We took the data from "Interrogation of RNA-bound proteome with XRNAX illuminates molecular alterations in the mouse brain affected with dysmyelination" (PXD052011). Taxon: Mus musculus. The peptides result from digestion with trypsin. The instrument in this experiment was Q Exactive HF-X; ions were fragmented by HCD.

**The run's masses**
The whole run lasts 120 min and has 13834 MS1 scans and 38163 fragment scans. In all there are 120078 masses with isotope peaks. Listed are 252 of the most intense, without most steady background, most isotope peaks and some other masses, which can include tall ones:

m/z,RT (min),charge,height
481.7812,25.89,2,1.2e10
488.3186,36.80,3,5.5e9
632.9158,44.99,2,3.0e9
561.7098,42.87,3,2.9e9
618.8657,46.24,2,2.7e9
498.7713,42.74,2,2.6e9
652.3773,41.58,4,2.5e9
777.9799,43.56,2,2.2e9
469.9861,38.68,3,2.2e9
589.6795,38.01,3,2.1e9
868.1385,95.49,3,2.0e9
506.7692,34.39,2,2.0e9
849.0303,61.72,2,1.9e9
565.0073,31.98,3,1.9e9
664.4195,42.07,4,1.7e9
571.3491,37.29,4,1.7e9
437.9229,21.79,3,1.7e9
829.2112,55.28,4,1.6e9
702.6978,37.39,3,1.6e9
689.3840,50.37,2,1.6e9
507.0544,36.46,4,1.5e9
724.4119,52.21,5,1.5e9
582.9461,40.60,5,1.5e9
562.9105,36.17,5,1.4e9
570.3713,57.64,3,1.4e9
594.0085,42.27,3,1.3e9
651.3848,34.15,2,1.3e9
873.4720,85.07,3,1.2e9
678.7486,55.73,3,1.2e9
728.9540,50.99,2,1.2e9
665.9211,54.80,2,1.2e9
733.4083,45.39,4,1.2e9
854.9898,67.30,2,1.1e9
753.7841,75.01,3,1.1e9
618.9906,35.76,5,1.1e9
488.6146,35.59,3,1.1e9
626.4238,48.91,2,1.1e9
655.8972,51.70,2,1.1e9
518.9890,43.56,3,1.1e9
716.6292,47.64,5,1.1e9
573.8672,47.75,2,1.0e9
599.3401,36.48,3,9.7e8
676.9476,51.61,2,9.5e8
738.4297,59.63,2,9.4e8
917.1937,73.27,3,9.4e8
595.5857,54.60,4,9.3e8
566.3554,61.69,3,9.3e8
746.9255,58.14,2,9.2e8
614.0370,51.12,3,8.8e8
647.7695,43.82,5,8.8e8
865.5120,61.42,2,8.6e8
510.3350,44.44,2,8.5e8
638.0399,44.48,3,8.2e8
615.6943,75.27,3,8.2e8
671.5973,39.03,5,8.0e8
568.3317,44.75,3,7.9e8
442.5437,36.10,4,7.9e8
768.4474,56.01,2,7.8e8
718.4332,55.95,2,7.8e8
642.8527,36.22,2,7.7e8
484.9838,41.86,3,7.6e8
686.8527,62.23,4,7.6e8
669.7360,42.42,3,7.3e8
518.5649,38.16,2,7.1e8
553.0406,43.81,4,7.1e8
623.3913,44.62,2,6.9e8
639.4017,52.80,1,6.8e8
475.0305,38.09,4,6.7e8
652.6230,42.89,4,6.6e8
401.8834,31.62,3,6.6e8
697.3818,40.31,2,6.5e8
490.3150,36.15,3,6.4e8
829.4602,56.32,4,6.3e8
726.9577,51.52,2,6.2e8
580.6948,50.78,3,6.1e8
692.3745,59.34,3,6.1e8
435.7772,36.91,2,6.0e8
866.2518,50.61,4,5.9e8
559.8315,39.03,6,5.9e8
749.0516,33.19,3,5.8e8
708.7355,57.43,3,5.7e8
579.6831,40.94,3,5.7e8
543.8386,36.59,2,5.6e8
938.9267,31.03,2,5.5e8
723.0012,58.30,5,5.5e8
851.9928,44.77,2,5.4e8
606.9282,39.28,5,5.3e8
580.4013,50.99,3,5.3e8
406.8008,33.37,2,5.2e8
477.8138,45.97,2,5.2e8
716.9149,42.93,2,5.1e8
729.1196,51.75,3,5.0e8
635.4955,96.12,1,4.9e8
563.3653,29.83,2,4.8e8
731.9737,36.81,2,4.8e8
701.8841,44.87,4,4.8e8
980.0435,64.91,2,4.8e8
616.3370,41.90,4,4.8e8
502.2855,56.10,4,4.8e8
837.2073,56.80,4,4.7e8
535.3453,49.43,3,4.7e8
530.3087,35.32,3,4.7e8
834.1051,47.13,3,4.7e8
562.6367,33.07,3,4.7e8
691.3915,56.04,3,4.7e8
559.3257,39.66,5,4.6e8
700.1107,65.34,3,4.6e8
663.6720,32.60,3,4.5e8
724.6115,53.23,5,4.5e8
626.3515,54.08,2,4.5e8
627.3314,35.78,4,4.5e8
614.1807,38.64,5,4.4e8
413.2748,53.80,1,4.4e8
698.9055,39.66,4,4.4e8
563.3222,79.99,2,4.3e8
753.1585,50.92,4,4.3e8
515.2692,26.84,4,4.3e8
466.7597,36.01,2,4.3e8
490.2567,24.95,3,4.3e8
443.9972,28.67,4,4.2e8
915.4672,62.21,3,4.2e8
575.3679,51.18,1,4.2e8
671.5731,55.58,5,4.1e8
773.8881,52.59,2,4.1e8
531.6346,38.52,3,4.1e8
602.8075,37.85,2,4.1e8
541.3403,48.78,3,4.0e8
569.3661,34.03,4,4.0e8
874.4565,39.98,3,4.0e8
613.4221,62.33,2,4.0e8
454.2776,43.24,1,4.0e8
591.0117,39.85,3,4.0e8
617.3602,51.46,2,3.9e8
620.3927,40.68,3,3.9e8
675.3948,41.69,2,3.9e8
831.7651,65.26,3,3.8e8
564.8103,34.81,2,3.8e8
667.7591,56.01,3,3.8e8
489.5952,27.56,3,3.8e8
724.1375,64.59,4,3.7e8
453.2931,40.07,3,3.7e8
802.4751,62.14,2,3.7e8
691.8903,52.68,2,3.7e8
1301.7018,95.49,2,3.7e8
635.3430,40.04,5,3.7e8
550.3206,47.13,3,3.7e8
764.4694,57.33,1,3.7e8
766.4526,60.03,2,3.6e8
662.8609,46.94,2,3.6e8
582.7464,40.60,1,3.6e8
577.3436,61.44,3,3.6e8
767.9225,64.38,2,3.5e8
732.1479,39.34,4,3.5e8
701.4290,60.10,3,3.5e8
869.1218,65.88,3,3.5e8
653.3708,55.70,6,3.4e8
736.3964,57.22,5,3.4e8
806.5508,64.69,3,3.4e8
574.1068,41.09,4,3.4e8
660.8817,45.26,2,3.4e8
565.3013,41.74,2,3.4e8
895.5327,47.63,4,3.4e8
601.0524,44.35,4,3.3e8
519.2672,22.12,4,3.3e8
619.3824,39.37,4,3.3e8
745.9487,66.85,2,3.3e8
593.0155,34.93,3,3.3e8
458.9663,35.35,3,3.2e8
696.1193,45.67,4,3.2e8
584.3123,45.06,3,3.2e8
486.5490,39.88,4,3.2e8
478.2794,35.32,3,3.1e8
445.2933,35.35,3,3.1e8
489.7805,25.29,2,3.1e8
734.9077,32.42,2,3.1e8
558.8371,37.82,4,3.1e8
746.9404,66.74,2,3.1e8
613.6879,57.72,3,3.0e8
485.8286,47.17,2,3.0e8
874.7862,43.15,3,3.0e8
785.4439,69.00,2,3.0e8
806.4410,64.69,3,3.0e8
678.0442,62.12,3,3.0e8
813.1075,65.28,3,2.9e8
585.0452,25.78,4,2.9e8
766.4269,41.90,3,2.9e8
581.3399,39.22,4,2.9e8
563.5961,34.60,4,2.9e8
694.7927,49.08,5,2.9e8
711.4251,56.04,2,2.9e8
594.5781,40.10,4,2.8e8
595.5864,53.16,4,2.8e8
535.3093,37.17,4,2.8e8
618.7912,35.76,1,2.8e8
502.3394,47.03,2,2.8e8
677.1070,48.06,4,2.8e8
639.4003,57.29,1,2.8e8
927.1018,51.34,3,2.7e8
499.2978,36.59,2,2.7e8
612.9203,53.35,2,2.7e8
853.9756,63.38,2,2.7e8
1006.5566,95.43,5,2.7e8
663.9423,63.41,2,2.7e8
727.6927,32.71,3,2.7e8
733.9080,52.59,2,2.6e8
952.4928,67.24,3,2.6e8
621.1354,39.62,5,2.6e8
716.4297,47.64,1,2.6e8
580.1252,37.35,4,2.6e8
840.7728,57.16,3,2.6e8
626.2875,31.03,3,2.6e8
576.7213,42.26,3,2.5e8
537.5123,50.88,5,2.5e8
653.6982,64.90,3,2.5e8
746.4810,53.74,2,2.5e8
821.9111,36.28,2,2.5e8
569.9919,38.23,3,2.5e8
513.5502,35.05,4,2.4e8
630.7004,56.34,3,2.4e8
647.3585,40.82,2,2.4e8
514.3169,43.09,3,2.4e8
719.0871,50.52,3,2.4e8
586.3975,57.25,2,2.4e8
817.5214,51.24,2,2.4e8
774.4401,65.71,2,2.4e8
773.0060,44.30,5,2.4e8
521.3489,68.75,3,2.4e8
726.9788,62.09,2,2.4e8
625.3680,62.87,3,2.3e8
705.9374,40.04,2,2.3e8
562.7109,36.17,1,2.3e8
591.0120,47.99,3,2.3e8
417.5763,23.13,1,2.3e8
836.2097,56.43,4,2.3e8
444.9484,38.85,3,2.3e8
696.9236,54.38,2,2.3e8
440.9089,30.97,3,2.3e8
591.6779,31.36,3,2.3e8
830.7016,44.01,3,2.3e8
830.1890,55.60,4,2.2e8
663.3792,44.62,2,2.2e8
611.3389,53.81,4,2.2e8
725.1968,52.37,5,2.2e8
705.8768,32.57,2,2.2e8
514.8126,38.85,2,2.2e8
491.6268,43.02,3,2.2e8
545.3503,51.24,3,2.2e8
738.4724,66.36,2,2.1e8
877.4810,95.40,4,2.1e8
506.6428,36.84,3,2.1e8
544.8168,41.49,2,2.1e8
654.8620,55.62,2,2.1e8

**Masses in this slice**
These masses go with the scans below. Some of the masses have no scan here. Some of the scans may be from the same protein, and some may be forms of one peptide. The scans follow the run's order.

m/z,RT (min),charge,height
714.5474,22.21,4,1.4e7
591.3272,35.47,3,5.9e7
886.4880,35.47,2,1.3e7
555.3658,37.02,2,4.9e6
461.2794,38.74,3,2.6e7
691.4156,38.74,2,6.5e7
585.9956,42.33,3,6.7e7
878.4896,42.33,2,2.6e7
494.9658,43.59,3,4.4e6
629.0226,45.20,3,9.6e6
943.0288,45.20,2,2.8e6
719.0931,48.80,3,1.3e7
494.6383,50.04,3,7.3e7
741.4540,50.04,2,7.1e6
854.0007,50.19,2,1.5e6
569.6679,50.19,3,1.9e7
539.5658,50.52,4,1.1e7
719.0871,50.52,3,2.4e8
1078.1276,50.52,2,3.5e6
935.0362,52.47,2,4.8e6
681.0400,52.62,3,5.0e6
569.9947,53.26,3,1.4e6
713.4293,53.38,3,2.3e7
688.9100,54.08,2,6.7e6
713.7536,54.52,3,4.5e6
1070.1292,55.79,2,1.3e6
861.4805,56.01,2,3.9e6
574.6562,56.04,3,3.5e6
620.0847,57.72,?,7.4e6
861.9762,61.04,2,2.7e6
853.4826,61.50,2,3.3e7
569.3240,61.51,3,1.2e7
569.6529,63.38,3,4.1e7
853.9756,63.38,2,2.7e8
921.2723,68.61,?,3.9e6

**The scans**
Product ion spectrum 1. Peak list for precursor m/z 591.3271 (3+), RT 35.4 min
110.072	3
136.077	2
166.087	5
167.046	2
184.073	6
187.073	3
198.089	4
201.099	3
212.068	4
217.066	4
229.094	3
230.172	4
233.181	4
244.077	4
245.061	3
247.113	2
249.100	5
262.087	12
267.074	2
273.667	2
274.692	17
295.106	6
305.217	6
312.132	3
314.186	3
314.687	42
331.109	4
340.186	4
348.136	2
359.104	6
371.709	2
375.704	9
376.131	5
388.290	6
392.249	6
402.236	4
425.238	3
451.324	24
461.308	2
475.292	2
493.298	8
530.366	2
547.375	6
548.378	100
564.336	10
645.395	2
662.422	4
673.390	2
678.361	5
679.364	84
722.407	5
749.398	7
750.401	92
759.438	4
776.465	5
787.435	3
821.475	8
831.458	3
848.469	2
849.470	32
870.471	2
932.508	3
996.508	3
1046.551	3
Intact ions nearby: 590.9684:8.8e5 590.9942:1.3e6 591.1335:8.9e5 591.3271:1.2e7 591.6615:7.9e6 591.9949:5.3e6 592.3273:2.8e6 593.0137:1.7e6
Ions assigned:
y1 +K[TMTpro] 451.324
y2 +P 548.378
y2++ 274.692
y3 +N 662.422
y4 +N 776.465
b1 +[TMTpro]-S 392.249
b2 +T 493.298
b3 +A 564.336
b4 +D 679.364
b5 +A 750.401
b6 +V 849.470
b7 +M[Oxidation] 996.508
y2-H2O 530.366
y3-NH3 645.395
y4-NH3 759.438
b2-H2O 475.292
b6-H2O 831.458
b7-CH4SO 932.508
b8-CH4SO 1046.551
a5 722.407
a6 821.475
internal AD 187.073
internal NN-CO 201.099
internal NN 229.094
internal VM[Oxidation] 247.113
internal M[Oxidation]N 262.087
internal M[Oxidation]NN 376.131
cleaved tag 305.217
Matches: {"[TMTpro]-STADAVM[Oxidation]NNPK[TMTpro]": "99%"}
From: Hemoglobin subunit beta (HBB, P02070, Bos taurus) (or a close relative), a common contaminant

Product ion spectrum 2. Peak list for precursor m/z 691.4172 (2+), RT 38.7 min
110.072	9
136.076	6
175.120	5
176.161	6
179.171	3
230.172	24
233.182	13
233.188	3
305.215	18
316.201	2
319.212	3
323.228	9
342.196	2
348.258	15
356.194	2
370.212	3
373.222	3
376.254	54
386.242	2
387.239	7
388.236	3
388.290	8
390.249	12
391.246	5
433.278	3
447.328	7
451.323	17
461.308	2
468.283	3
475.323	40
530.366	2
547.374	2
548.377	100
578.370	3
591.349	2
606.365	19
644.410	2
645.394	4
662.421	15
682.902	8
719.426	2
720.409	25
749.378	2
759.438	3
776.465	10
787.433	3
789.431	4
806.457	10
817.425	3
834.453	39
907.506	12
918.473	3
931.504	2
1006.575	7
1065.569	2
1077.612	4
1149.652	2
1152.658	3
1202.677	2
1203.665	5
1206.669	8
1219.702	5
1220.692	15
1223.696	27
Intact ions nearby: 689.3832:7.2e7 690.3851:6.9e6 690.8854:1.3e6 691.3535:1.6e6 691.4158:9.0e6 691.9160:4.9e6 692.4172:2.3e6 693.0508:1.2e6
Against scan 1, the neutral mass is about 390.14 Da lighter. Recurring here: that scan's y1, y2, y3 and y4. Moved by the same mass: that scan's b7 to 606.365 (b3 here).
Ions assigned:
y1 +K[TMTpro] 451.323
y2 +P 548.377
y3 +N 662.421
y4 +N 776.465
y5 +M 907.506
y6 +V 1006.575
b1 +[TMTpro]-A 376.254
b2 +V 475.323
b3 +M 606.365
b4 +N 720.409
b5 +N 834.453
b6 +P 931.504
y2-H2O 530.366
y3-H2O 644.410
y3-NH3 645.394
y4-NH3 759.438
b5-NH3 817.425
a1 348.258
a2 447.328
a3 578.370
a5 806.457
precursor-NH3++ 682.902
cleaved tag 305.215
Matches: {"[TMTpro]-AVMNNPK[TMTpro]": "99%"}
From: Hemoglobin subunit beta (HBB, P02070, Bos taurus) (or a close relative), a common contaminant

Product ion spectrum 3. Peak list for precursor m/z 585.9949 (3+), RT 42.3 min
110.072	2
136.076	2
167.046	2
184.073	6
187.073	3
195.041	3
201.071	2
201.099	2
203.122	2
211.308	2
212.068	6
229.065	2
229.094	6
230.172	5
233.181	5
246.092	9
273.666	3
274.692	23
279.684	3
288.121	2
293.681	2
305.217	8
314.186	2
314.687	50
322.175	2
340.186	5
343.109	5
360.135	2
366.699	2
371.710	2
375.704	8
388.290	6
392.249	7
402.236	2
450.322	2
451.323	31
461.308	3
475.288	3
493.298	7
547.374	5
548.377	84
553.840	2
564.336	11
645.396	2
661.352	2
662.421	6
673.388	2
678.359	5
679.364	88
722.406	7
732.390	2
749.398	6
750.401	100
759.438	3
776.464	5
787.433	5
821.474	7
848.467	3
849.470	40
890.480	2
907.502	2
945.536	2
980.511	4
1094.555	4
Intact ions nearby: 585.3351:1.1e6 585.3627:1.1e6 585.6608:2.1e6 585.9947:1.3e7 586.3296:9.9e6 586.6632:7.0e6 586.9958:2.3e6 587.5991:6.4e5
Against scan 1, the neutral mass is about 16.00 Da lighter. The peaks in common include that scan's b4, b5, b6, y1, y2, y2++, y3 and y4. Moved by the same mass: scan 1's b7 to 980.511.
Ions assigned:
y1 +K[TMTpro] 451.323
y2 +P 548.377
y2++ 274.692
y3 +N 662.421
y4 +N 776.464
y5 +M 907.502
b1 +[TMTpro]-S 392.249
b2 +T 493.298
b3 +A 564.336
b4 +D 679.364
b5 +A 750.401
b6 +V 849.470
b7 +M 980.511
b8 +N 1094.555
y3-NH3 645.396
y4-NH3 759.438
y5-NH3 890.480
b2-H2O 475.288
b4-H2O 661.352
b5-H2O 732.390
a5 722.406
a6 821.474
internal AD 187.073
internal NN-CO 201.099
internal NN 229.094
internal MN 246.092
internal TAD 288.121
internal MNN 360.135
cleaved tag 305.217
Matches: {"[TMTpro]-STADAVMNNPK[TMTpro]": "99%"}
From: Hemoglobin subunit beta (HBB, P02070, Bos taurus) (or a close relative), a common contaminant

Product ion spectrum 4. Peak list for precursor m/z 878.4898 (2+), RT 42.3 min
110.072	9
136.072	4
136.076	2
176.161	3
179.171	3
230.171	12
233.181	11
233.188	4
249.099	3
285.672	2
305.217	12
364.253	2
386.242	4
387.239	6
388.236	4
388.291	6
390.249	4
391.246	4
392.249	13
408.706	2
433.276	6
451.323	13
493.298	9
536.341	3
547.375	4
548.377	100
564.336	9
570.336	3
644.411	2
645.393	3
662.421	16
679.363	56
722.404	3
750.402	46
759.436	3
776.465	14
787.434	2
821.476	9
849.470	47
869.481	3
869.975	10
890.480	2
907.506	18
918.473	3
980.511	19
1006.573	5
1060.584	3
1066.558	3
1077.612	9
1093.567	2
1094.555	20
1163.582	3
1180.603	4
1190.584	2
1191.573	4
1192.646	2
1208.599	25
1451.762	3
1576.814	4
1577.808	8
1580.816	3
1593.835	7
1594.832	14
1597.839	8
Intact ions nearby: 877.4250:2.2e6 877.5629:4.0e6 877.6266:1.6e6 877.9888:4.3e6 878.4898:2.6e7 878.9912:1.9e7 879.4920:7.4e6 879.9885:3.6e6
The same neutral mass as scan 3, in a different charge state and at about the same time. Shared peaks include that scan's b6, b7, b8, y1, y2, y3, y4 and y5.
Ions assigned:
y1 +K[TMTpro] 451.323
y2 +P 548.377
y3 +N 662.421
y4 +N 776.465
y5 +M 907.506
y6 +V 1006.573
y7 +A 1077.612
y8 +D 1192.646
b1 +[TMTpro]-S 392.249
b2 +T 493.298
b3 +A 564.336
b4 +D 679.363
b5 +A 750.402
b6 +V 849.470
b7 +M 980.511
b8 +N 1094.555
b9 +N 1208.599
y3-H2O 644.411
y3-NH3 645.393
y4-NH3 759.436
y5-NH3 890.480
y7-NH3 1060.584
b9-H2O 1190.584
b9-NH3 1191.573
a1 364.253
a3 536.341
a5 722.404
a6 821.476
a8 1066.558
a9 1180.603
precursor-H2O++ 869.481
precursor-NH3++ 869.975
cleaved tag 305.217
Matches: {"[TMTpro]-STADAVMNNPK[TMTpro]": "99%"}
From: Hemoglobin subunit beta (HBB, P02070, Bos taurus) (or a close relative), a common contaminant

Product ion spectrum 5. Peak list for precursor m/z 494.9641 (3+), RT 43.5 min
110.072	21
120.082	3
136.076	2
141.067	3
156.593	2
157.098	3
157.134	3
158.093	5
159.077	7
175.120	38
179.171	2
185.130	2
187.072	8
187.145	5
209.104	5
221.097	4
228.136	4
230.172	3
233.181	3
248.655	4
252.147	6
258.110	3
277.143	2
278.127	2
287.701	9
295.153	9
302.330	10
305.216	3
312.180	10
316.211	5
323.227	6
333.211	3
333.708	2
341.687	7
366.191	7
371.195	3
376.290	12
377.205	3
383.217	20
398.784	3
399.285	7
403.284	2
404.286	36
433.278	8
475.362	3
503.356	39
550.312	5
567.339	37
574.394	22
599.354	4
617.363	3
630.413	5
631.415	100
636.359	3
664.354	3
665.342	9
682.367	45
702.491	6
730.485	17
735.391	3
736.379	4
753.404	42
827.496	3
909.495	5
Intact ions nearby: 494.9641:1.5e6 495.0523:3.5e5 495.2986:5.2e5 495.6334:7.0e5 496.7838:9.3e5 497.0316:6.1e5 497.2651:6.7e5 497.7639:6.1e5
Ions assigned:
y1 +R 175.120
y2 +H 312.180
y2++ 156.593
y3 +A 383.217
y4++ +L 248.655
y5 +A 567.339
y6 +N[Deamidated] 682.367
y6++ 341.687
y7 +A 753.404
y7++ 377.205
y9 +GV 909.495
b1 +[TMTpro]-V 404.286
b2 +V 503.356
b3 +A 574.394
b4 +G 631.415
b5 +V 730.485
y1-NH3 158.093
y2-NH3 295.153
y3-NH3 366.191
y5-NH3 550.312
y6-NH3 665.342
y7-NH3 736.379
a1 376.290
a2 475.362
a5 702.491
internal GV 157.098
internal AL-CO 157.134
internal AN[Deamidated]-CO 159.077
internal AL 185.130
internal AN[Deamidated] 187.072
internal AH 209.104
internal VAG 228.136
internal AN[Deamidated]A 258.110
internal AN[Deamidated]AL 371.195
imm. H 110.072
cleaved tag 305.216
Matches: {"[TMTpro]-VVAGVAN[Deamidated]ALAHR": "99%"}
From: Hemoglobin subunit beta (HBB, P02070, Bos taurus) (or a close relative), a common contaminant

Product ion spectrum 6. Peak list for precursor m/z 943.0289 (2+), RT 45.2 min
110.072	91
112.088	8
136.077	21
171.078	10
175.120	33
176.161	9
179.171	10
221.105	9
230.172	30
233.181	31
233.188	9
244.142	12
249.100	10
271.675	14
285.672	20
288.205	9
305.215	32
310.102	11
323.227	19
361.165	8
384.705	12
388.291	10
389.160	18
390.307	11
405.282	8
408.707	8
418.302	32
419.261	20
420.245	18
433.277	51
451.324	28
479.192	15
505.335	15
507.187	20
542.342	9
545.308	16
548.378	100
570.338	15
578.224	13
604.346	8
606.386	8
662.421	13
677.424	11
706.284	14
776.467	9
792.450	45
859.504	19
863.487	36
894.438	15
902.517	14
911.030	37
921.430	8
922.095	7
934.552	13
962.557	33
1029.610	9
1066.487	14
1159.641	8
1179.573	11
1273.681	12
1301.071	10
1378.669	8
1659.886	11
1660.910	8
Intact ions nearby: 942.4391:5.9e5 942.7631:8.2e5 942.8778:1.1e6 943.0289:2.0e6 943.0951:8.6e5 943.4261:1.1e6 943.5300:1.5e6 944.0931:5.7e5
Relative to scan 1, this peptide measures about 113.08 Da heavier. The peaks in common include scan 1's y1, y2, y3 and y4. Moved by the same mass: scan 1's b1 to 505.335 (b2 here), b2 to 606.386 (b3 here), b3 to 677.424 (b4 here), b4 to 792.450 (b5 here), b5 to 863.487 (b6 here).
Ions assigned:
y1 +K[TMTpro] 451.324
y2 +P 548.378
y3 +N 662.421
y4 +N 776.467
b1 +[TMTpro]-L 418.302
b2 +S 505.335
b3 +T 606.386
b4 +A 677.424
b5 +D 792.450
b6 +A 863.487
b7 +V 962.557
y5-CH4SO 859.504
y7-CH4SO 1029.610
b9-CH4SO 1159.641
b10-CH4SO 1273.681
a1 390.307
precursor-CH4SO++ 911.030
cleaved tag 305.215
Matches: {"[TMTpro]-LSTADAVM[Oxidation]NNPK[TMTpro]": "99%"}
From: Hemoglobin subunit beta (HBB, P02070, Bos taurus) (or a close relative), a common contaminant

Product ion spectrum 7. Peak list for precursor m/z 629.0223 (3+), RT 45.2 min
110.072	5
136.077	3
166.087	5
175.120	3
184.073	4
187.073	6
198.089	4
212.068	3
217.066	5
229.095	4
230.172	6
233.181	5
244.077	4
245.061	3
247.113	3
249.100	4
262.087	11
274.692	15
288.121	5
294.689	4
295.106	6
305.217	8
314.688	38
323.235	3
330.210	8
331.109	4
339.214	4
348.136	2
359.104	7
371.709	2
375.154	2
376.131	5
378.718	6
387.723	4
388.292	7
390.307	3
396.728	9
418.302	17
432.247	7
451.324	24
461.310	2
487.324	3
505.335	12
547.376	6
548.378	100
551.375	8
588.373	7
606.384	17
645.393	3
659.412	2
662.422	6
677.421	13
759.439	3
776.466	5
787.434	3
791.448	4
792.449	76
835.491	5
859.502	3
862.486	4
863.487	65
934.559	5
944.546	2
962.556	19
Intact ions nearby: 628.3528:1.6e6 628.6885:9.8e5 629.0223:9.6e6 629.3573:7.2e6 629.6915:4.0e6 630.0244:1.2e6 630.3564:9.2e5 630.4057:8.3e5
Same neutral mass as scan 6, in a different charge state and at about the same time. Recurring here: that scan's b4, b5, b6, b7, y1, y2, y3 and y4.
Ions assigned:
y1 +K[TMTpro] 451.324
y2 +P 548.378
y2++ 274.692
y3 +N 662.422
y4 +N 776.466
b1 +[TMTpro]-L 418.302
b2 +S 505.335
b3 +T 606.384
b4 +A 677.421
b5 +D 792.449
b6 +A 863.487
b7 +V 962.556
y3-NH3 645.393
y4-NH3 759.439
y5-CH4SO 859.502
b2-H2O 487.324
b3-H2O 588.373
b4-H2O 659.412
b7-H2O 944.546
a1 390.307
a6 835.491
a7 934.559
internal AD 187.073
internal NN 229.095
internal VM[Oxidation] 247.113
internal M[Oxidation]N 262.087
internal TAD 288.121
internal STAD 375.154
internal M[Oxidation]NN 376.131
cleaved tag 305.217
Matches: {"[TMTpro]-LSTADAVM[Oxidation]NNPK[TMTpro]": "99%"}
From: Hemoglobin subunit beta (HBB, P02070, Bos taurus) (or a close relative), a common contaminant

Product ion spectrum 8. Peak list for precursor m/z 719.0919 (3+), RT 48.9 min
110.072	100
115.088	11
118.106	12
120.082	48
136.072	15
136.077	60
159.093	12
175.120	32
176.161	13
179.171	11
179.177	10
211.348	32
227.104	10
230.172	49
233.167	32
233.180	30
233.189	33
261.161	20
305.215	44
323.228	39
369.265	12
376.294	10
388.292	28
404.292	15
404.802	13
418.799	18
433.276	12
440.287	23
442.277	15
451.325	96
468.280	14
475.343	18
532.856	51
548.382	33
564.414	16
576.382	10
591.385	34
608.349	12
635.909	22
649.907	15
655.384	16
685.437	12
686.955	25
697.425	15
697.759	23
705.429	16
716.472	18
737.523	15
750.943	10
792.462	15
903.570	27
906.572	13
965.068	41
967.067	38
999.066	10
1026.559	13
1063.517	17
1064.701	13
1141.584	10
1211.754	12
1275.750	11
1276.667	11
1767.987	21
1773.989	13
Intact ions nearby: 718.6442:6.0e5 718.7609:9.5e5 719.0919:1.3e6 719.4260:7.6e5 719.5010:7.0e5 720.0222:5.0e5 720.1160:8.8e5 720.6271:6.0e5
Ions assigned:
y1 +K[TMTpro] 451.325
y3 +GM[Oxidation] 655.384
b1 +[TMTpro]-K[TMTpro] 737.523
b1++ 369.265
b2++ +V 418.799
b3++ +L 475.343
b4 +D 1064.701
b4++ 532.856
b6++ +SF 649.907
b8++ +SN[Deamidated] 750.943
y3-CH4SO 591.385
imm. F 120.082
cleaved tag 305.215
Matches: {"[TMTpro]-K[TMTpro]VLDSFSN[Deamidated]GM[Oxidation]K[TMTpro]": "75%", "[TMTpro]-K[TMTpro]VLDSFSNGM[Oxidation]K[TMTpro] via the M+1 peak": "15%"}
Deamidation and a 13C precursor both add about 1 Da.
From: Hemoglobin subunit beta (HBB, P02070, Bos taurus) (or a close relative), a common contaminant

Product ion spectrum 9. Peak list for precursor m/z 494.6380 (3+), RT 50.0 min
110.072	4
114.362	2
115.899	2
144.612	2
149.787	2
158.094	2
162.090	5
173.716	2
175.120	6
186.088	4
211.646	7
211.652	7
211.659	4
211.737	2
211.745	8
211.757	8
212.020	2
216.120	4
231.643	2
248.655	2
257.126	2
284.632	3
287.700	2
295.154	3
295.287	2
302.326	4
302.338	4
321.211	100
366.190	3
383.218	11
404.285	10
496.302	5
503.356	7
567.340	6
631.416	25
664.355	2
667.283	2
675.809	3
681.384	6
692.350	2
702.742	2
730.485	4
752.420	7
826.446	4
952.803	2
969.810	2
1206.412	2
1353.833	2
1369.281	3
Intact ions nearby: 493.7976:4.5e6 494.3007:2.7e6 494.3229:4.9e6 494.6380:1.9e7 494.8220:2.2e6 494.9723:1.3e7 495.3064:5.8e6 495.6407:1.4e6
Compared with scan 5, this peptide measures about 0.98 Da lighter. The peaks in common include scan 5's b1, b2, b4, b5, y1, y3, y4++ and y5. Moved by the same mass: scan 5's y6 to 681.384, y7 to 752.420.
Ions assigned:
y1 +R 175.120
y3 +AH 383.218
y4 +L 496.302
y4++ 248.655
y5 +A 567.340
y6 +N 681.384
y7 +A 752.420
b1 +[TMTpro]-V 404.285
b2 +V 503.356
b4 +AG 631.416
b5 +V 730.485
y1-NH3 158.094
y2-NH3 295.154
y3-NH3 366.190
y6-NH3 664.355
internal ANA 257.126
imm. H 110.072
Matches: {"[TMTpro]-VVAGVANALAHR": "99%"}
From: Hemoglobin subunit beta (HBB, P02070, Bos taurus) (or a close relative), a common contaminant

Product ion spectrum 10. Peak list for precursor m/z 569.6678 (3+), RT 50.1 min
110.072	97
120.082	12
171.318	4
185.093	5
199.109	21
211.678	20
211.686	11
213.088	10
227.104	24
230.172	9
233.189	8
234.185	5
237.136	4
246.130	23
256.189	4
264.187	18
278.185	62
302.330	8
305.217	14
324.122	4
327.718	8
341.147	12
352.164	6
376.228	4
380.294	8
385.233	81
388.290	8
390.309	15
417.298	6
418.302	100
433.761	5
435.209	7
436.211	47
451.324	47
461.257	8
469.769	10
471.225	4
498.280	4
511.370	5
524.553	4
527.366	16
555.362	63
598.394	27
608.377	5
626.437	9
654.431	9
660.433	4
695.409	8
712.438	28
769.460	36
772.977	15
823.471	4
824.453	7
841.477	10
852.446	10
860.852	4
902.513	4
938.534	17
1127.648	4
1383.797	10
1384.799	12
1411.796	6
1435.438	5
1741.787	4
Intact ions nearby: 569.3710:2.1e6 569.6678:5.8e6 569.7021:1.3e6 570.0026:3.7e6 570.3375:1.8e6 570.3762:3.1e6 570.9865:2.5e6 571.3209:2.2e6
Ions assigned:
y1 +K[TMTpro] 451.324
y2 +F 598.394
y3 +N 712.438
y4 +E 841.477
y5 +P 938.534
y5++ 469.769
b1 +[TMTpro]-L 418.302
b2 +H 555.362
b2++ 278.185
b3 +V 654.431
b3++ 327.718
b4 +D 769.460
b4++ 385.233
b5++ +P 433.761
b6++ +E 498.280
y3-NH3 695.409
y4-H2O 823.471
y4-NH3 824.453
y5-NH3++ 461.257
b4-H2O++ 376.228
a1 390.309
a2 527.366
a3 626.437
internal DP-CO 185.093
internal PE-CO 199.109
internal DP 213.088
internal PE 227.104
internal HV 237.136
internal PEN 341.147
internal HVD 352.164
imm. H 110.072
imm. F 120.082
cleaved tag 305.217
Matches: {"[TMTpro]-LHVDPENFK[TMTpro]": "99%"}
From: Hemoglobin subunit beta (HBB, P02070, Bos taurus) (or a close relative), a common contaminant

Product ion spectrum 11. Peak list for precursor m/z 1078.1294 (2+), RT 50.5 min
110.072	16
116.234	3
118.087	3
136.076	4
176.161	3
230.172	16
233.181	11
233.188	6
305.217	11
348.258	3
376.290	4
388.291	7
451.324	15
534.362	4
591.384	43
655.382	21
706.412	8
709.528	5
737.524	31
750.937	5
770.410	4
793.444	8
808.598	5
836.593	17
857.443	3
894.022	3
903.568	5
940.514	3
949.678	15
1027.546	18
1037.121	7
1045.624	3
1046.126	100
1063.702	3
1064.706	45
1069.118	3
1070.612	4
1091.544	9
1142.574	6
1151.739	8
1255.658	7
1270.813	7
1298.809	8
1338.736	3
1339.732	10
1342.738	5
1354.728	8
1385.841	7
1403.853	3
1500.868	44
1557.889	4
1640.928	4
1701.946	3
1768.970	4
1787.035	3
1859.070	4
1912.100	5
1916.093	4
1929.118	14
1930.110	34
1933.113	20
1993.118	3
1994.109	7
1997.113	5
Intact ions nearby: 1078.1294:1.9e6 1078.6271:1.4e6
Ions assigned:
y1 +K[TMTpro] 451.324
y3 +GM[Oxidation] 655.382
y4 +N[Deamidated] 770.410
y5 +S 857.443
y7 +SF 1091.544
b1 +[TMTpro]-K[TMTpro] 737.524
b2 +V 836.593
b3 +L 949.678
b4 +D 1064.706
b5 +S 1151.739
b6 +F 1298.809
b7 +S 1385.841
b8 +N[Deamidated] 1500.868
b8++ 750.937
b9 +G 1557.889
y2-CH4SO 534.362
y3-CH4SO 591.384
y4-CH4SO 706.412
y5-CH4SO 793.444
y6-CH4SO 940.514
y7-CH4SO 1027.546
y8-CH4SO 1142.574
y9-CH4SO 1255.658
y10-CH4SO 1354.728
b10-CH4SO 1640.928
a1 709.528
a2 808.598
a6 1270.813
precursor-CH4SO++ 1046.126
precursor-H2O++ 1069.118
cleaved tag 305.217
Matches: {"[TMTpro]-K[TMTpro]VLDSFSN[Deamidated]GM[Oxidation]K[TMTpro]": "99%"}
From: Hemoglobin subunit beta (HBB, P02070, Bos taurus) (or a close relative), a common contaminant

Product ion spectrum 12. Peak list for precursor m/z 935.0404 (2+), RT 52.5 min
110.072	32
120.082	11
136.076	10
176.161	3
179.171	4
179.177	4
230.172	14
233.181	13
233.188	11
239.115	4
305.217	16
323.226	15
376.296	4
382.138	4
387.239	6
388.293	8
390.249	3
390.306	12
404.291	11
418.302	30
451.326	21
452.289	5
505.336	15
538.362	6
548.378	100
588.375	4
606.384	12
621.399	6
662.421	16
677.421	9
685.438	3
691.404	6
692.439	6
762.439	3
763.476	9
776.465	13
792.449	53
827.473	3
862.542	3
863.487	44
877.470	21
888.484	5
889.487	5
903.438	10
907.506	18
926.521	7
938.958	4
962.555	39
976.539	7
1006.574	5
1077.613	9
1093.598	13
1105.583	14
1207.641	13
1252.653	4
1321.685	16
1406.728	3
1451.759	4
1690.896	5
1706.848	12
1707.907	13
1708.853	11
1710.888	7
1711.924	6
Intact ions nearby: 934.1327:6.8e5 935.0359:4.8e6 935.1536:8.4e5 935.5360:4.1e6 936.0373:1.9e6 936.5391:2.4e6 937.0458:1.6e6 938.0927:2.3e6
Relative to scan 6, the neutral mass is about 15.98 Da lighter. The peaks in common include scan 6's b4, b5, b6, b7, y1, y2, y3 and y4.
Ions assigned:
y1 +K[TMTpro] 451.326
y2 +P 548.378
y3 +N 662.421
y4 +N 776.465
y5 +M 907.506
y6 +V 1006.574
y7 +A 1077.613
y11 1451.759
b1 +[TMTpro]-L 418.302
b2 +S 505.336
b3 +T 606.384
b4 +A 677.421
b5 +D 792.449
b6 +A 863.487
b7 +V 962.555
b8 +M 1093.598
b9 +N 1207.641
b10 +N 1321.685
b3-H2O 588.375
a1 390.306
precursor-NH3++ 926.521
cleaved tag 305.217
Matches: {"[TMTpro]-LSTADAVMNNPK[TMTpro]": "99%"}
From: Hemoglobin subunit beta (HBB, P02070, Bos taurus) (or a close relative), a common contaminant

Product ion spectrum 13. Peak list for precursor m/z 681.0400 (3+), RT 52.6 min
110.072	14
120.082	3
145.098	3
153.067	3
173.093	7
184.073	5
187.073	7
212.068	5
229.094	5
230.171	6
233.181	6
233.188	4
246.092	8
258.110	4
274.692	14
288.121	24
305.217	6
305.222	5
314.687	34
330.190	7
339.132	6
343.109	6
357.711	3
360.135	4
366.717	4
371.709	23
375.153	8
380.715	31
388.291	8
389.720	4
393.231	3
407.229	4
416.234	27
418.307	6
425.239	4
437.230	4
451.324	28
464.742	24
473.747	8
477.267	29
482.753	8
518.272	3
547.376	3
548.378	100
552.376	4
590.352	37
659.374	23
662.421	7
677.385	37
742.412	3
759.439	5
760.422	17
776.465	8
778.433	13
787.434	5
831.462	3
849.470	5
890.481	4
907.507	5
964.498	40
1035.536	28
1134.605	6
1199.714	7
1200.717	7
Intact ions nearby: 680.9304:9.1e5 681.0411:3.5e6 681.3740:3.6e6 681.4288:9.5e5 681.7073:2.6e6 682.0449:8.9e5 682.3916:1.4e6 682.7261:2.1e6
Relative to scan 12, the neutral mass is about 172.03 Da heavier. Recurring here: scan 12's y1, y2, y3, y4 and y5. Moved by the same mass: scan 12's b3 to 778.433 (b5 here), b4 to 849.470 (b6 here), b5 to 964.498 (b7 here), b6 to 1035.536 (b8 here), b7 to 1134.605 (b9 here).
Ions assigned:
y1 +K[TMTpro] 451.324
y2 +P 548.378
y2++ 274.692
y3 +N 662.421
y4 +N 776.465
y5 +M 907.507
b2 +[TMTpro]-GD 477.267
b3 +L 590.352
b4 +S 677.385
b5 +T 778.433
b6 +A 849.470
b7 +D 964.498
b8 +A 1035.536
b9 +V 1134.605
y4-NH3 759.439
y5-NH3 890.481
b4-H2O 659.374
b5-H2O 760.422
b6-H2O 831.462
internal TA-CO 145.098
internal TA 173.093
internal AD 187.073
internal NN 229.094
internal MN 246.092
internal ADA 258.110
internal TAD 288.121
internal MNN 360.135
internal STAD 375.153
cleaved tag 305.217
Matches: {"[TMTpro]-GDLSTADAVMNNPK[TMTpro]": "99%"}
From: Hemoglobin subunit beta (HBB, P02070, Bos taurus) (or a close relative), a common contaminant

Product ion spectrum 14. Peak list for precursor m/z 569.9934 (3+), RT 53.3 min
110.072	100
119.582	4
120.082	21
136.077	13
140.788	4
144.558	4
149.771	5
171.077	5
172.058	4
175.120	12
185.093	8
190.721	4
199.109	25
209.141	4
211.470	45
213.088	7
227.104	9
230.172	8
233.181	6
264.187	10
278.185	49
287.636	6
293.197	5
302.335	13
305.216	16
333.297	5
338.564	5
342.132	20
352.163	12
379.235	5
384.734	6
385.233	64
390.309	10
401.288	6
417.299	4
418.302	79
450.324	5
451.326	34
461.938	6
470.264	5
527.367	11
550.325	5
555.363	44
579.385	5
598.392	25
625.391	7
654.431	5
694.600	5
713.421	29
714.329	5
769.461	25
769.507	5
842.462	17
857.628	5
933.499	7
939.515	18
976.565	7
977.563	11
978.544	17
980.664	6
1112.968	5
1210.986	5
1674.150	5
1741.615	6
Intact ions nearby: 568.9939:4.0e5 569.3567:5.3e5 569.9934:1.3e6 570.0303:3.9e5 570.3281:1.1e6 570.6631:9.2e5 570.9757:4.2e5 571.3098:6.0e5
Compared with scan 10, the neutral mass is about 0.98 Da heavier. Recurring here: scan 10's b1, b2, b2++, b3, b4, b4++, y1 and y2. Moved by the same mass, divided by the ion's charge: that scan's y3 to 713.421, y4 to 842.462, y5 to 939.515, y5++ to 470.264.
Ions assigned:
y1 +K[TMTpro] 451.326
y2 +F 598.392
y3 +N[Deamidated] 713.421
y4 +E 842.462
y5 +P 939.515
y5++ 470.264
b1 +[TMTpro]-L 418.302
b2 +H 555.363
b2++ 278.185
b3 +V 654.431
b4 +D 769.461
b4++ 385.233
a1 390.309
a2 527.367
internal DP-CO 185.093
internal PE-CO 199.109
internal DP 213.088
internal PE 227.104
internal DPE 342.132
internal HVD 352.163
imm. H 110.072
imm. F 120.082
cleaved tag 305.216
Matches: {"[TMTpro]-LHVDPEN[Deamidated]FK[TMTpro]": "99%"}
From: Hemoglobin subunit beta (HBB, P02070, Bos taurus) (or a close relative), a common contaminant

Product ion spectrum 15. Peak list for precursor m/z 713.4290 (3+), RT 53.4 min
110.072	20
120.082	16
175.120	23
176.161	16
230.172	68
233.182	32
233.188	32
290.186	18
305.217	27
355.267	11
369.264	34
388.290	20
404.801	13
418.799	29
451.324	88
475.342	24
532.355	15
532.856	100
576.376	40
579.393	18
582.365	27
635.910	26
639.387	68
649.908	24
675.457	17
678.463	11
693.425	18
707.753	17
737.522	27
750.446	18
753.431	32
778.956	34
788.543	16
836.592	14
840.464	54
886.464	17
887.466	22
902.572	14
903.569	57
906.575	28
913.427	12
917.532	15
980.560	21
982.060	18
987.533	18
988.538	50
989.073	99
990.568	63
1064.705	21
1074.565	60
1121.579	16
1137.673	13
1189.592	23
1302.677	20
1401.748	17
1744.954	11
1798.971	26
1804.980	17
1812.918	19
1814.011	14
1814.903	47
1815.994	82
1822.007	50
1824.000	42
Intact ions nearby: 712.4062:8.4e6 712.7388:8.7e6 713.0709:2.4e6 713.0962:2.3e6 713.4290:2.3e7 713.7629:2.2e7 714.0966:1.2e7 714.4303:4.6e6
Relative to scan 11, the neutral mass is about 16.98 Da lighter. The peaks in common include that scan's b1, b2, b4 and y1. Moved by the same mass: that scan's y4 to 753.431, y5 to 840.464, y7 to 1074.565.
Ions assigned:
y1 +K[TMTpro] 451.324
y2 +M 582.365
y3 +G 639.387
y4 +N 753.431
y5 +S 840.464
y6 +F 987.533
y7 +S 1074.565
y8 +D 1189.592
y9 +L 1302.677
y10 +V 1401.748
b1 +[TMTpro]-K[TMTpro] 737.522
b1++ 369.264
b2 +V 836.592
b2++ 418.799
b3++ +L 475.342
b4 +D 1064.705
b4++ 532.856
b5++ +S 576.376
b6++ +F 649.908
b7++ +S 693.425
b8++ +N 750.446
b9++ +G 778.956
precursor-NH3+++ 707.753
imm. F 120.082
cleaved tag 305.217
Matches: {"[TMTpro]-K[TMTpro]VLDSFSNGMK[TMTpro]": "99%"}
From: Hemoglobin subunit beta (HBB, P02070, Bos taurus) (or a close relative), a common contaminant

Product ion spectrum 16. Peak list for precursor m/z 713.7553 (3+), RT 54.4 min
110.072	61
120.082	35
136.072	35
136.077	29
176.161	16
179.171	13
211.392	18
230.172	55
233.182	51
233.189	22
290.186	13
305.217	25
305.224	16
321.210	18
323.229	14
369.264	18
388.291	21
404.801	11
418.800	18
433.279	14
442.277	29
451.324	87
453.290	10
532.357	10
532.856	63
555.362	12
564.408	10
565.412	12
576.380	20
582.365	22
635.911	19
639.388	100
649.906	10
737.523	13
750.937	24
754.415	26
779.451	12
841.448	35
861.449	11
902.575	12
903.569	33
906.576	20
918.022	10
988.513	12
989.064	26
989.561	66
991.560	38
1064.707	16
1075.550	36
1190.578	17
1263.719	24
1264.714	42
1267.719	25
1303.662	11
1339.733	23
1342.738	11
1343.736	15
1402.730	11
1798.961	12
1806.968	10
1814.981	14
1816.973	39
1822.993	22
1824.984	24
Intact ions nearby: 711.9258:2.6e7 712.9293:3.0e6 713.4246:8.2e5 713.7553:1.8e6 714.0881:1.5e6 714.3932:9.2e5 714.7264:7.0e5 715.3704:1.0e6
Relative to scan 15, this peptide measures about 0.98 Da heavier. Shared peaks include that scan's b1++, b2++, b4, b4++, b6++, y1, y2 and y3. Moved by the same mass, divided by the ion's charge: scan 15's b8++ to 750.937, b9++ to 779.451, y4 to 754.415, y5 to 841.448, y6 to 988.513.
Ions assigned:
y1 +K[TMTpro] 451.324
y2 +M 582.365
y3 +G 639.388
y4 +N[Deamidated] 754.415
y5 +S 841.448
y6 +F 988.513
y7 +S 1075.550
y8 +D 1190.578
y9 +L 1303.662
y10 +V 1402.730
b1 +[TMTpro]-K[TMTpro] 737.523
b1++ 369.264
b2++ +V 418.800
b4 +LD 1064.707
b4++ 532.856
b6++ +SF 649.906
b8++ +SN[Deamidated] 750.937
b9++ +G 779.451
imm. F 120.082
cleaved tag 305.217
Matches: {"[TMTpro]-K[TMTpro]VLDSFSN[Deamidated]GMK[TMTpro]": "99%"}
From: Hemoglobin subunit beta (HBB, P02070, Bos taurus) (or a close relative), a common contaminant

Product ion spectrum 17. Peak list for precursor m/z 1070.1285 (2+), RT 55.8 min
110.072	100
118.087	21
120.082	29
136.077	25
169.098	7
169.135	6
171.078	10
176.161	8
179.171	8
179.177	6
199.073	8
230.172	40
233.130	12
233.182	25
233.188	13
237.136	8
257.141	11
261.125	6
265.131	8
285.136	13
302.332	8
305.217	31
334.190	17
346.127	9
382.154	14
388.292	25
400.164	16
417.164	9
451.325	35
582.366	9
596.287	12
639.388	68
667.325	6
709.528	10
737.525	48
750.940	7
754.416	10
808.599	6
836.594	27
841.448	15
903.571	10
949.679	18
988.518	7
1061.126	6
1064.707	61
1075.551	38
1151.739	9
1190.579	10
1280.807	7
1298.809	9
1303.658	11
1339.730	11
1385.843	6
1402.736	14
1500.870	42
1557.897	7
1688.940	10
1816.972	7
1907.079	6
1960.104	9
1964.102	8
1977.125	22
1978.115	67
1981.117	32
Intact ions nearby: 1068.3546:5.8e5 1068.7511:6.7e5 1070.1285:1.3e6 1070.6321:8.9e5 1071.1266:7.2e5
Same neutral mass as scan 16, at another charge. The peaks in common include scan 16's y3, y4, y5, y6, y7, y8, y9 and y10.
Ions assigned:
y1 +K[TMTpro] 451.325
y2 +M 582.366
y3 +G 639.388
y4 +N[Deamidated] 754.416
y5 +S 841.448
y6 +F 988.518
y7 +S 1075.551
y8 +D 1190.579
y9 +L 1303.658
y10 +V 1402.736
b1 +[TMTpro]-K[TMTpro] 737.525
b2 +V 836.594
b3 +L 949.679
b4 +D 1064.707
b5 +S 1151.739
b6 +F 1298.809
b7 +S 1385.843
b8 +N[Deamidated] 1500.870
b8++ 750.940
b9 +G 1557.897
b10 +M 1688.940
b6-H2O 1280.807
a1 709.528
a2 808.599
precursor-H2O++ 1061.126
imm. F 120.082
cleaved tag 305.217
Matches: {"[TMTpro]-K[TMTpro]VLDSFSN[Deamidated]GMK[TMTpro]": "99%"}
From: Hemoglobin subunit beta (HBB, P02070, Bos taurus) (or a close relative), a common contaminant

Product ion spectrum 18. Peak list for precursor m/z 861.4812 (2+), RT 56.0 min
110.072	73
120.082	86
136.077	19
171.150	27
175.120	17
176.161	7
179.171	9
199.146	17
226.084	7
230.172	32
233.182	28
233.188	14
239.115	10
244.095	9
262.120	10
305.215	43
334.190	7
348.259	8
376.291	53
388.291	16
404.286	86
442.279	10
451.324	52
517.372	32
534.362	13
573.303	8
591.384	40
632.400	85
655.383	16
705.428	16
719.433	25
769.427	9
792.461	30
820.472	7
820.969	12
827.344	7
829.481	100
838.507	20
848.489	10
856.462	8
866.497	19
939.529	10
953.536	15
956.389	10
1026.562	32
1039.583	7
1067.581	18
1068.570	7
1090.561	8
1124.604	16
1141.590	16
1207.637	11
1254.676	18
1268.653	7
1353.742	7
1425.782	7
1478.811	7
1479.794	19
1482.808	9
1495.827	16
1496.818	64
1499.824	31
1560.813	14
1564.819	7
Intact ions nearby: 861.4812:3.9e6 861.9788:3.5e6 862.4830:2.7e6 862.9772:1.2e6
Against scan 11, this peptide measures about 433.30 Da lighter. Shared peaks include that scan's y1 and y3. Moved by the same mass: that scan's b8 to 1067.581 (b7 here), b9 to 1124.604 (b8 here).
Ions assigned:
y1 +K[TMTpro] 451.324
y3 +GM[Oxidation] 655.383
y4 +N 769.427
y5 +S 856.462
y7 +SF 1090.561
b1 +[TMTpro]-V 404.286
b2 +L 517.372
b3 +D 632.400
b4 +S 719.433
b5 +F 866.497
b6 +S 953.536
b7 +N 1067.581
b8 +G 1124.604
y2-CH4SO 534.362
y3-CH4SO 591.384
y4-CH4SO 705.428
y5-CH4SO 792.461
y6-CH4SO 939.529
y7-CH4SO 1026.562
y8-CH4SO 1141.590
y9-CH4SO 1254.676
b5-H2O 848.489
b9-CH4SO 1207.637
a1 376.291
a5 838.507
a7 1039.583
precursor-CH4SO++ 829.481
imm. F 120.082
cleaved tag 305.215
Matches: {"[TMTpro]-VLDSFSNGM[Oxidation]K[TMTpro]": "99%"}
From: Hemoglobin subunit beta (HBB, P02070, Bos taurus) (or a close relative), a common contaminant

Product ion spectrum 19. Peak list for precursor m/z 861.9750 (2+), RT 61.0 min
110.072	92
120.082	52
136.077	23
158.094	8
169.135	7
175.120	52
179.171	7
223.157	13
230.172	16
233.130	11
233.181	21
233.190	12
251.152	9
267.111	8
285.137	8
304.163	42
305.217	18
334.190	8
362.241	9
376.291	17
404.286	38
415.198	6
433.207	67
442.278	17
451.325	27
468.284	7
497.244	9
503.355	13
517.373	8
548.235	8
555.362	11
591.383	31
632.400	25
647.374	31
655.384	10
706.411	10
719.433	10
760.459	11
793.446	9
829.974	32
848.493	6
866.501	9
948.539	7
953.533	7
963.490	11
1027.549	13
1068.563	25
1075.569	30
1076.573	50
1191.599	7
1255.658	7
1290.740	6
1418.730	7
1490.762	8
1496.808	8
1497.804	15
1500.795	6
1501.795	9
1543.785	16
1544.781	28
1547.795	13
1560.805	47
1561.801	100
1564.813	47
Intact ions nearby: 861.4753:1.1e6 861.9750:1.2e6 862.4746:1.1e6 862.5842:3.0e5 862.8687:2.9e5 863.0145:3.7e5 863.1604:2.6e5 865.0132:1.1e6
Against scan 18, this peptide measures about 0.99 Da heavier. The peaks in common include that scan's b1, b2, b3, b4, b5, b6, y1 and y3. Moved by the same mass: scan 18's b7 to 1068.563.
Ions assigned:
y1 +K[TMTpro] 451.325
y3 +GM[Oxidation] 655.384
b1 +[TMTpro]-V 404.286
b2 +L 517.373
b3 +D 632.400
b4 +S 719.433
b5 +F 866.501
b6 +S 953.533
b7 +N[Deamidated] 1068.563
y3-CH4SO 591.383
y4-CH4SO 706.411
y5-CH4SO 793.446
y7-CH4SO 1027.549
y9-CH4SO 1255.658
b5-H2O 848.493
a1 376.291
precursor-CH4SO++ 829.974
imm. F 120.082
cleaved tag 305.217
Matches: {"[TMTpro]-VLDSFSN[Deamidated]GM[Oxidation]K[TMTpro]": "99%"}
From: Hemoglobin subunit beta (HBB, P02070, Bos taurus) (or a close relative), a common contaminant

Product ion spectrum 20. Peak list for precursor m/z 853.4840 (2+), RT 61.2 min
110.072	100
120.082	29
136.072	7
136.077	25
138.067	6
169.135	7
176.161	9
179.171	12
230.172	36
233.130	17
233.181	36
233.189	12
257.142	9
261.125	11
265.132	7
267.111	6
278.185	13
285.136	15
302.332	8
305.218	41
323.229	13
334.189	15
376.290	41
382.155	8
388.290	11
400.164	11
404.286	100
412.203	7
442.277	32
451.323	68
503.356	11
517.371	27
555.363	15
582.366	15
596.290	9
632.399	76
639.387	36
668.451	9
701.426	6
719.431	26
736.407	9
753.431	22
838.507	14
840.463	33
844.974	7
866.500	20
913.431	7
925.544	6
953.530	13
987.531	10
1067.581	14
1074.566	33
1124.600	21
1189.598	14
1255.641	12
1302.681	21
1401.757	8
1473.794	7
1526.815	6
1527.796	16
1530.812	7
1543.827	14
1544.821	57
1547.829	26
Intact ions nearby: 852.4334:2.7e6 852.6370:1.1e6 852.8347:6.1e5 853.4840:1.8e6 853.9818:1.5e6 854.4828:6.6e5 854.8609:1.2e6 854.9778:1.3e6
Relative to scan 18, the neutral mass is about 15.99 Da lighter. The peaks in common include scan 18's b2, b3, b4, b5, b6, b7, b8 and y1. Shifted by that mass: scan 18's y3 to 639.387, y4 to 753.431, y5 to 840.463, y7 to 1074.566.
Ions assigned:
y1 +K[TMTpro] 451.323
y2 +M 582.366
y3 +G 639.387
y4 +N 753.431
y5 +S 840.463
y6 +F 987.531
y7 +S 1074.566
y8 +D 1189.598
y9 +L 1302.681
b1 +[TMTpro]-V 404.286
b2 +L 517.371
b3 +D 632.399
b4 +S 719.431
b5 +F 866.500
b6 +S 953.530
b7 +N 1067.581
b8 +G 1124.600
b9 +M 1255.641
y4-NH3 736.407
b4-H2O 701.426
a1 376.290
a5 838.507
a6 925.544
precursor-NH3++ 844.974
imm. F 120.082
cleaved tag 305.218
Matches: {"[TMTpro]-VLDSFSNGMK[TMTpro]": "99%"}
From: Hemoglobin subunit beta (HBB, P02070, Bos taurus) (or a close relative), a common contaminant

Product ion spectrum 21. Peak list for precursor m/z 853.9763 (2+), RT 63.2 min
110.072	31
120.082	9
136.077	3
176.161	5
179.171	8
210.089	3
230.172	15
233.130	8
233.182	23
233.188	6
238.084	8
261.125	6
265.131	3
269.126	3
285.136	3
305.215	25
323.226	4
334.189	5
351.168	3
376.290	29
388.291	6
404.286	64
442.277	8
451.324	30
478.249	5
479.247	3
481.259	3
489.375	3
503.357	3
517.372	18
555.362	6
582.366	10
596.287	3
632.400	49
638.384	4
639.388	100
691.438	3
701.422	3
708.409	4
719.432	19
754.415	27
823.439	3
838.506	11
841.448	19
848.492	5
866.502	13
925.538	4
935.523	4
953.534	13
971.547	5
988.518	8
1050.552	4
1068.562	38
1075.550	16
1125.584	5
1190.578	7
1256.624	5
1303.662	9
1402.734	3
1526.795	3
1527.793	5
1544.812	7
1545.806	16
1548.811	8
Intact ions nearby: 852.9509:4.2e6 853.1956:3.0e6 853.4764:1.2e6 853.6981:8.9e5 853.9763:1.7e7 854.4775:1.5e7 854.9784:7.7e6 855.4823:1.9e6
Compared with scan 20, this peptide measures about 0.98 Da heavier. Shared peaks include that scan's b2, b3, b4, b5, b6, y1, y2 and y3. Moved by the same mass: scan 20's b7 to 1068.562, b8 to 1125.584, b9 to 1256.624, y4 to 754.415, y5 to 841.448.
Ions assigned:
y1 +K[TMTpro] 451.324
y2 +M 582.366
y3 +G 639.388
y4 +N[Deamidated] 754.415
y5 +S 841.448
y6 +F 988.518
y7 +S 1075.550
y8 +D 1190.578
y9 +L 1303.662
b1 +[TMTpro]-V 404.286
b2 +L 517.372
b3 +D 632.400
b4 +S 719.432
b5 +F 866.502
b6 +S 953.534
b7 +N[Deamidated] 1068.562
b8 +G 1125.584
b9 +M 1256.624
y5-H2O 823.439
b4-H2O 701.422
b5-H2O 848.492
b6-H2O 935.523
b7-H2O 1050.552
a1 376.290
a2 489.375
a4 691.438
a5 838.506
a6 925.538
imm. F 120.082
cleaved tag 305.215
Matches: {"[TMTpro]-VLDSFSN[Deamidated]GMK[TMTpro]": "99%"}
From: Hemoglobin subunit beta (HBB, P02070, Bos taurus) (or a close relative), a common contaminant

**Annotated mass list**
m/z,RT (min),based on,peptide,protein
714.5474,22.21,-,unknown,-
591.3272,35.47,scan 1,[TMTpro]-STADAVM[Oxidation]NNPK[TMTpro],"HBB of Bos taurus (or a close relative), a contaminant"
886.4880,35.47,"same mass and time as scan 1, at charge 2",[TMTpro]-STADAVM[Oxidation]NNPK[TMTpro],"HBB of Bos taurus (or a close relative), a contaminant"
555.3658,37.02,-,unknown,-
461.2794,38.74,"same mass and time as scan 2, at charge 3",[TMTpro]-AVMNNPK[TMTpro],"HBB of Bos taurus (or a close relative), a contaminant"
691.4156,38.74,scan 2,[TMTpro]-AVMNNPK[TMTpro],"HBB of Bos taurus (or a close relative), a contaminant"
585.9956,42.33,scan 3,[TMTpro]-STADAVMNNPK[TMTpro],"HBB of Bos taurus (or a close relative), a contaminant"
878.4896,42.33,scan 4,[TMTpro]-STADAVMNNPK[TMTpro],"HBB of Bos taurus (or a close relative), a contaminant"
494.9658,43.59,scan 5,[TMTpro]-VVAGVAN[Deamidated]ALAHR,"HBB of Bos taurus (or a close relative), a contaminant"
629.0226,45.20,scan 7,[TMTpro]-LSTADAVM[Oxidation]NNPK[TMTpro],"HBB of Bos taurus (or a close relative), a contaminant"
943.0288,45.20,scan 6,[TMTpro]-LSTADAVM[Oxidation]NNPK[TMTpro],"HBB of Bos taurus (or a close relative), a contaminant"
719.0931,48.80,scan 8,[TMTpro]-K[TMTpro]VLDSFSN[Deamidated]GM[Oxidation]K[TMTpro] (uncertain),"HBB of Bos taurus (or a close relative), a contaminant"
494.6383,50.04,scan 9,[TMTpro]-VVAGVANALAHR,"HBB of Bos taurus (or a close relative), a contaminant"
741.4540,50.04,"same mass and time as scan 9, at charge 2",[TMTpro]-VVAGVANALAHR,"HBB of Bos taurus (or a close relative), a contaminant"
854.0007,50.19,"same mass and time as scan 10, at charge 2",[TMTpro]-LHVDPENFK[TMTpro],"HBB of Bos taurus (or a close relative), a contaminant"
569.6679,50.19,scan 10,[TMTpro]-LHVDPENFK[TMTpro],"HBB of Bos taurus (or a close relative), a contaminant"
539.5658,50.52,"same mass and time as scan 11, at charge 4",[TMTpro]-K[TMTpro]VLDSFSN[Deamidated]GM[Oxidation]K[TMTpro],"HBB of Bos taurus (or a close relative), a contaminant"
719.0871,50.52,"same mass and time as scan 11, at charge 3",[TMTpro]-K[TMTpro]VLDSFSN[Deamidated]GM[Oxidation]K[TMTpro],"HBB of Bos taurus (or a close relative), a contaminant"
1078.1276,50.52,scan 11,[TMTpro]-K[TMTpro]VLDSFSN[Deamidated]GM[Oxidation]K[TMTpro],"HBB of Bos taurus (or a close relative), a contaminant"
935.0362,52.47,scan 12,[TMTpro]-LSTADAVMNNPK[TMTpro],"HBB of Bos taurus (or a close relative), a contaminant"
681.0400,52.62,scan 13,[TMTpro]-GDLSTADAVMNNPK[TMTpro],"HBB of Bos taurus (or a close relative), a contaminant"
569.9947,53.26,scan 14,[TMTpro]-LHVDPEN[Deamidated]FK[TMTpro],"HBB of Bos taurus (or a close relative), a contaminant"
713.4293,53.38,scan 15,[TMTpro]-K[TMTpro]VLDSFSNGMK[TMTpro],"HBB of Bos taurus (or a close relative), a contaminant"
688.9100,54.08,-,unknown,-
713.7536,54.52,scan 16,[TMTpro]-K[TMTpro]VLDSFSN[Deamidated]GMK[TMTpro],"HBB of Bos taurus (or a close relative), a contaminant"
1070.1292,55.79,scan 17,[TMTpro]-K[TMTpro]VLDSFSN[Deamidated]GMK[TMTpro],"HBB of Bos taurus (or a close relative), a contaminant"
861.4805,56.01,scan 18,[TMTpro]-VLDSFSNGM[Oxidation]K[TMTpro],"HBB of Bos taurus (or a close relative), a contaminant"
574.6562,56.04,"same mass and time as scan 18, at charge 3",[TMTpro]-VLDSFSNGM[Oxidation]K[TMTpro],"HBB of Bos taurus (or a close relative), a contaminant"
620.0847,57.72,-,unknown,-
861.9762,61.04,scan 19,[TMTpro]-VLDSFSN[Deamidated]GM[Oxidation]K[TMTpro],"HBB of Bos taurus (or a close relative), a contaminant"
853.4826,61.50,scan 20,[TMTpro]-VLDSFSNGMK[TMTpro],"HBB of Bos taurus (or a close relative), a contaminant"
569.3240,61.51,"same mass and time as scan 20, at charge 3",[TMTpro]-VLDSFSNGMK[TMTpro],"HBB of Bos taurus (or a close relative), a contaminant"
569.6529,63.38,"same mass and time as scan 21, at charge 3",[TMTpro]-VLDSFSN[Deamidated]GMK[TMTpro],"HBB of Bos taurus (or a close relative), a contaminant"
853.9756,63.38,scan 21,[TMTpro]-VLDSFSN[Deamidated]GMK[TMTpro],"HBB of Bos taurus (or a close relative), a contaminant"
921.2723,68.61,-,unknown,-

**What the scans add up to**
- Scans 1, 2, 3, 4, 5, 6, 7, 8, 9, 10, 11, 12, 13, 14, 15, 16, 17, 18, 19, 20 and 21: 8 peptides of Hemoglobin subunit beta (HBB, P02070, Bos taurus), a common contaminant. These scans cover residues 45-58, 65-75, 95-103 and 132-143 of its 145 residues. 1 of the peptides could also come from a close relative.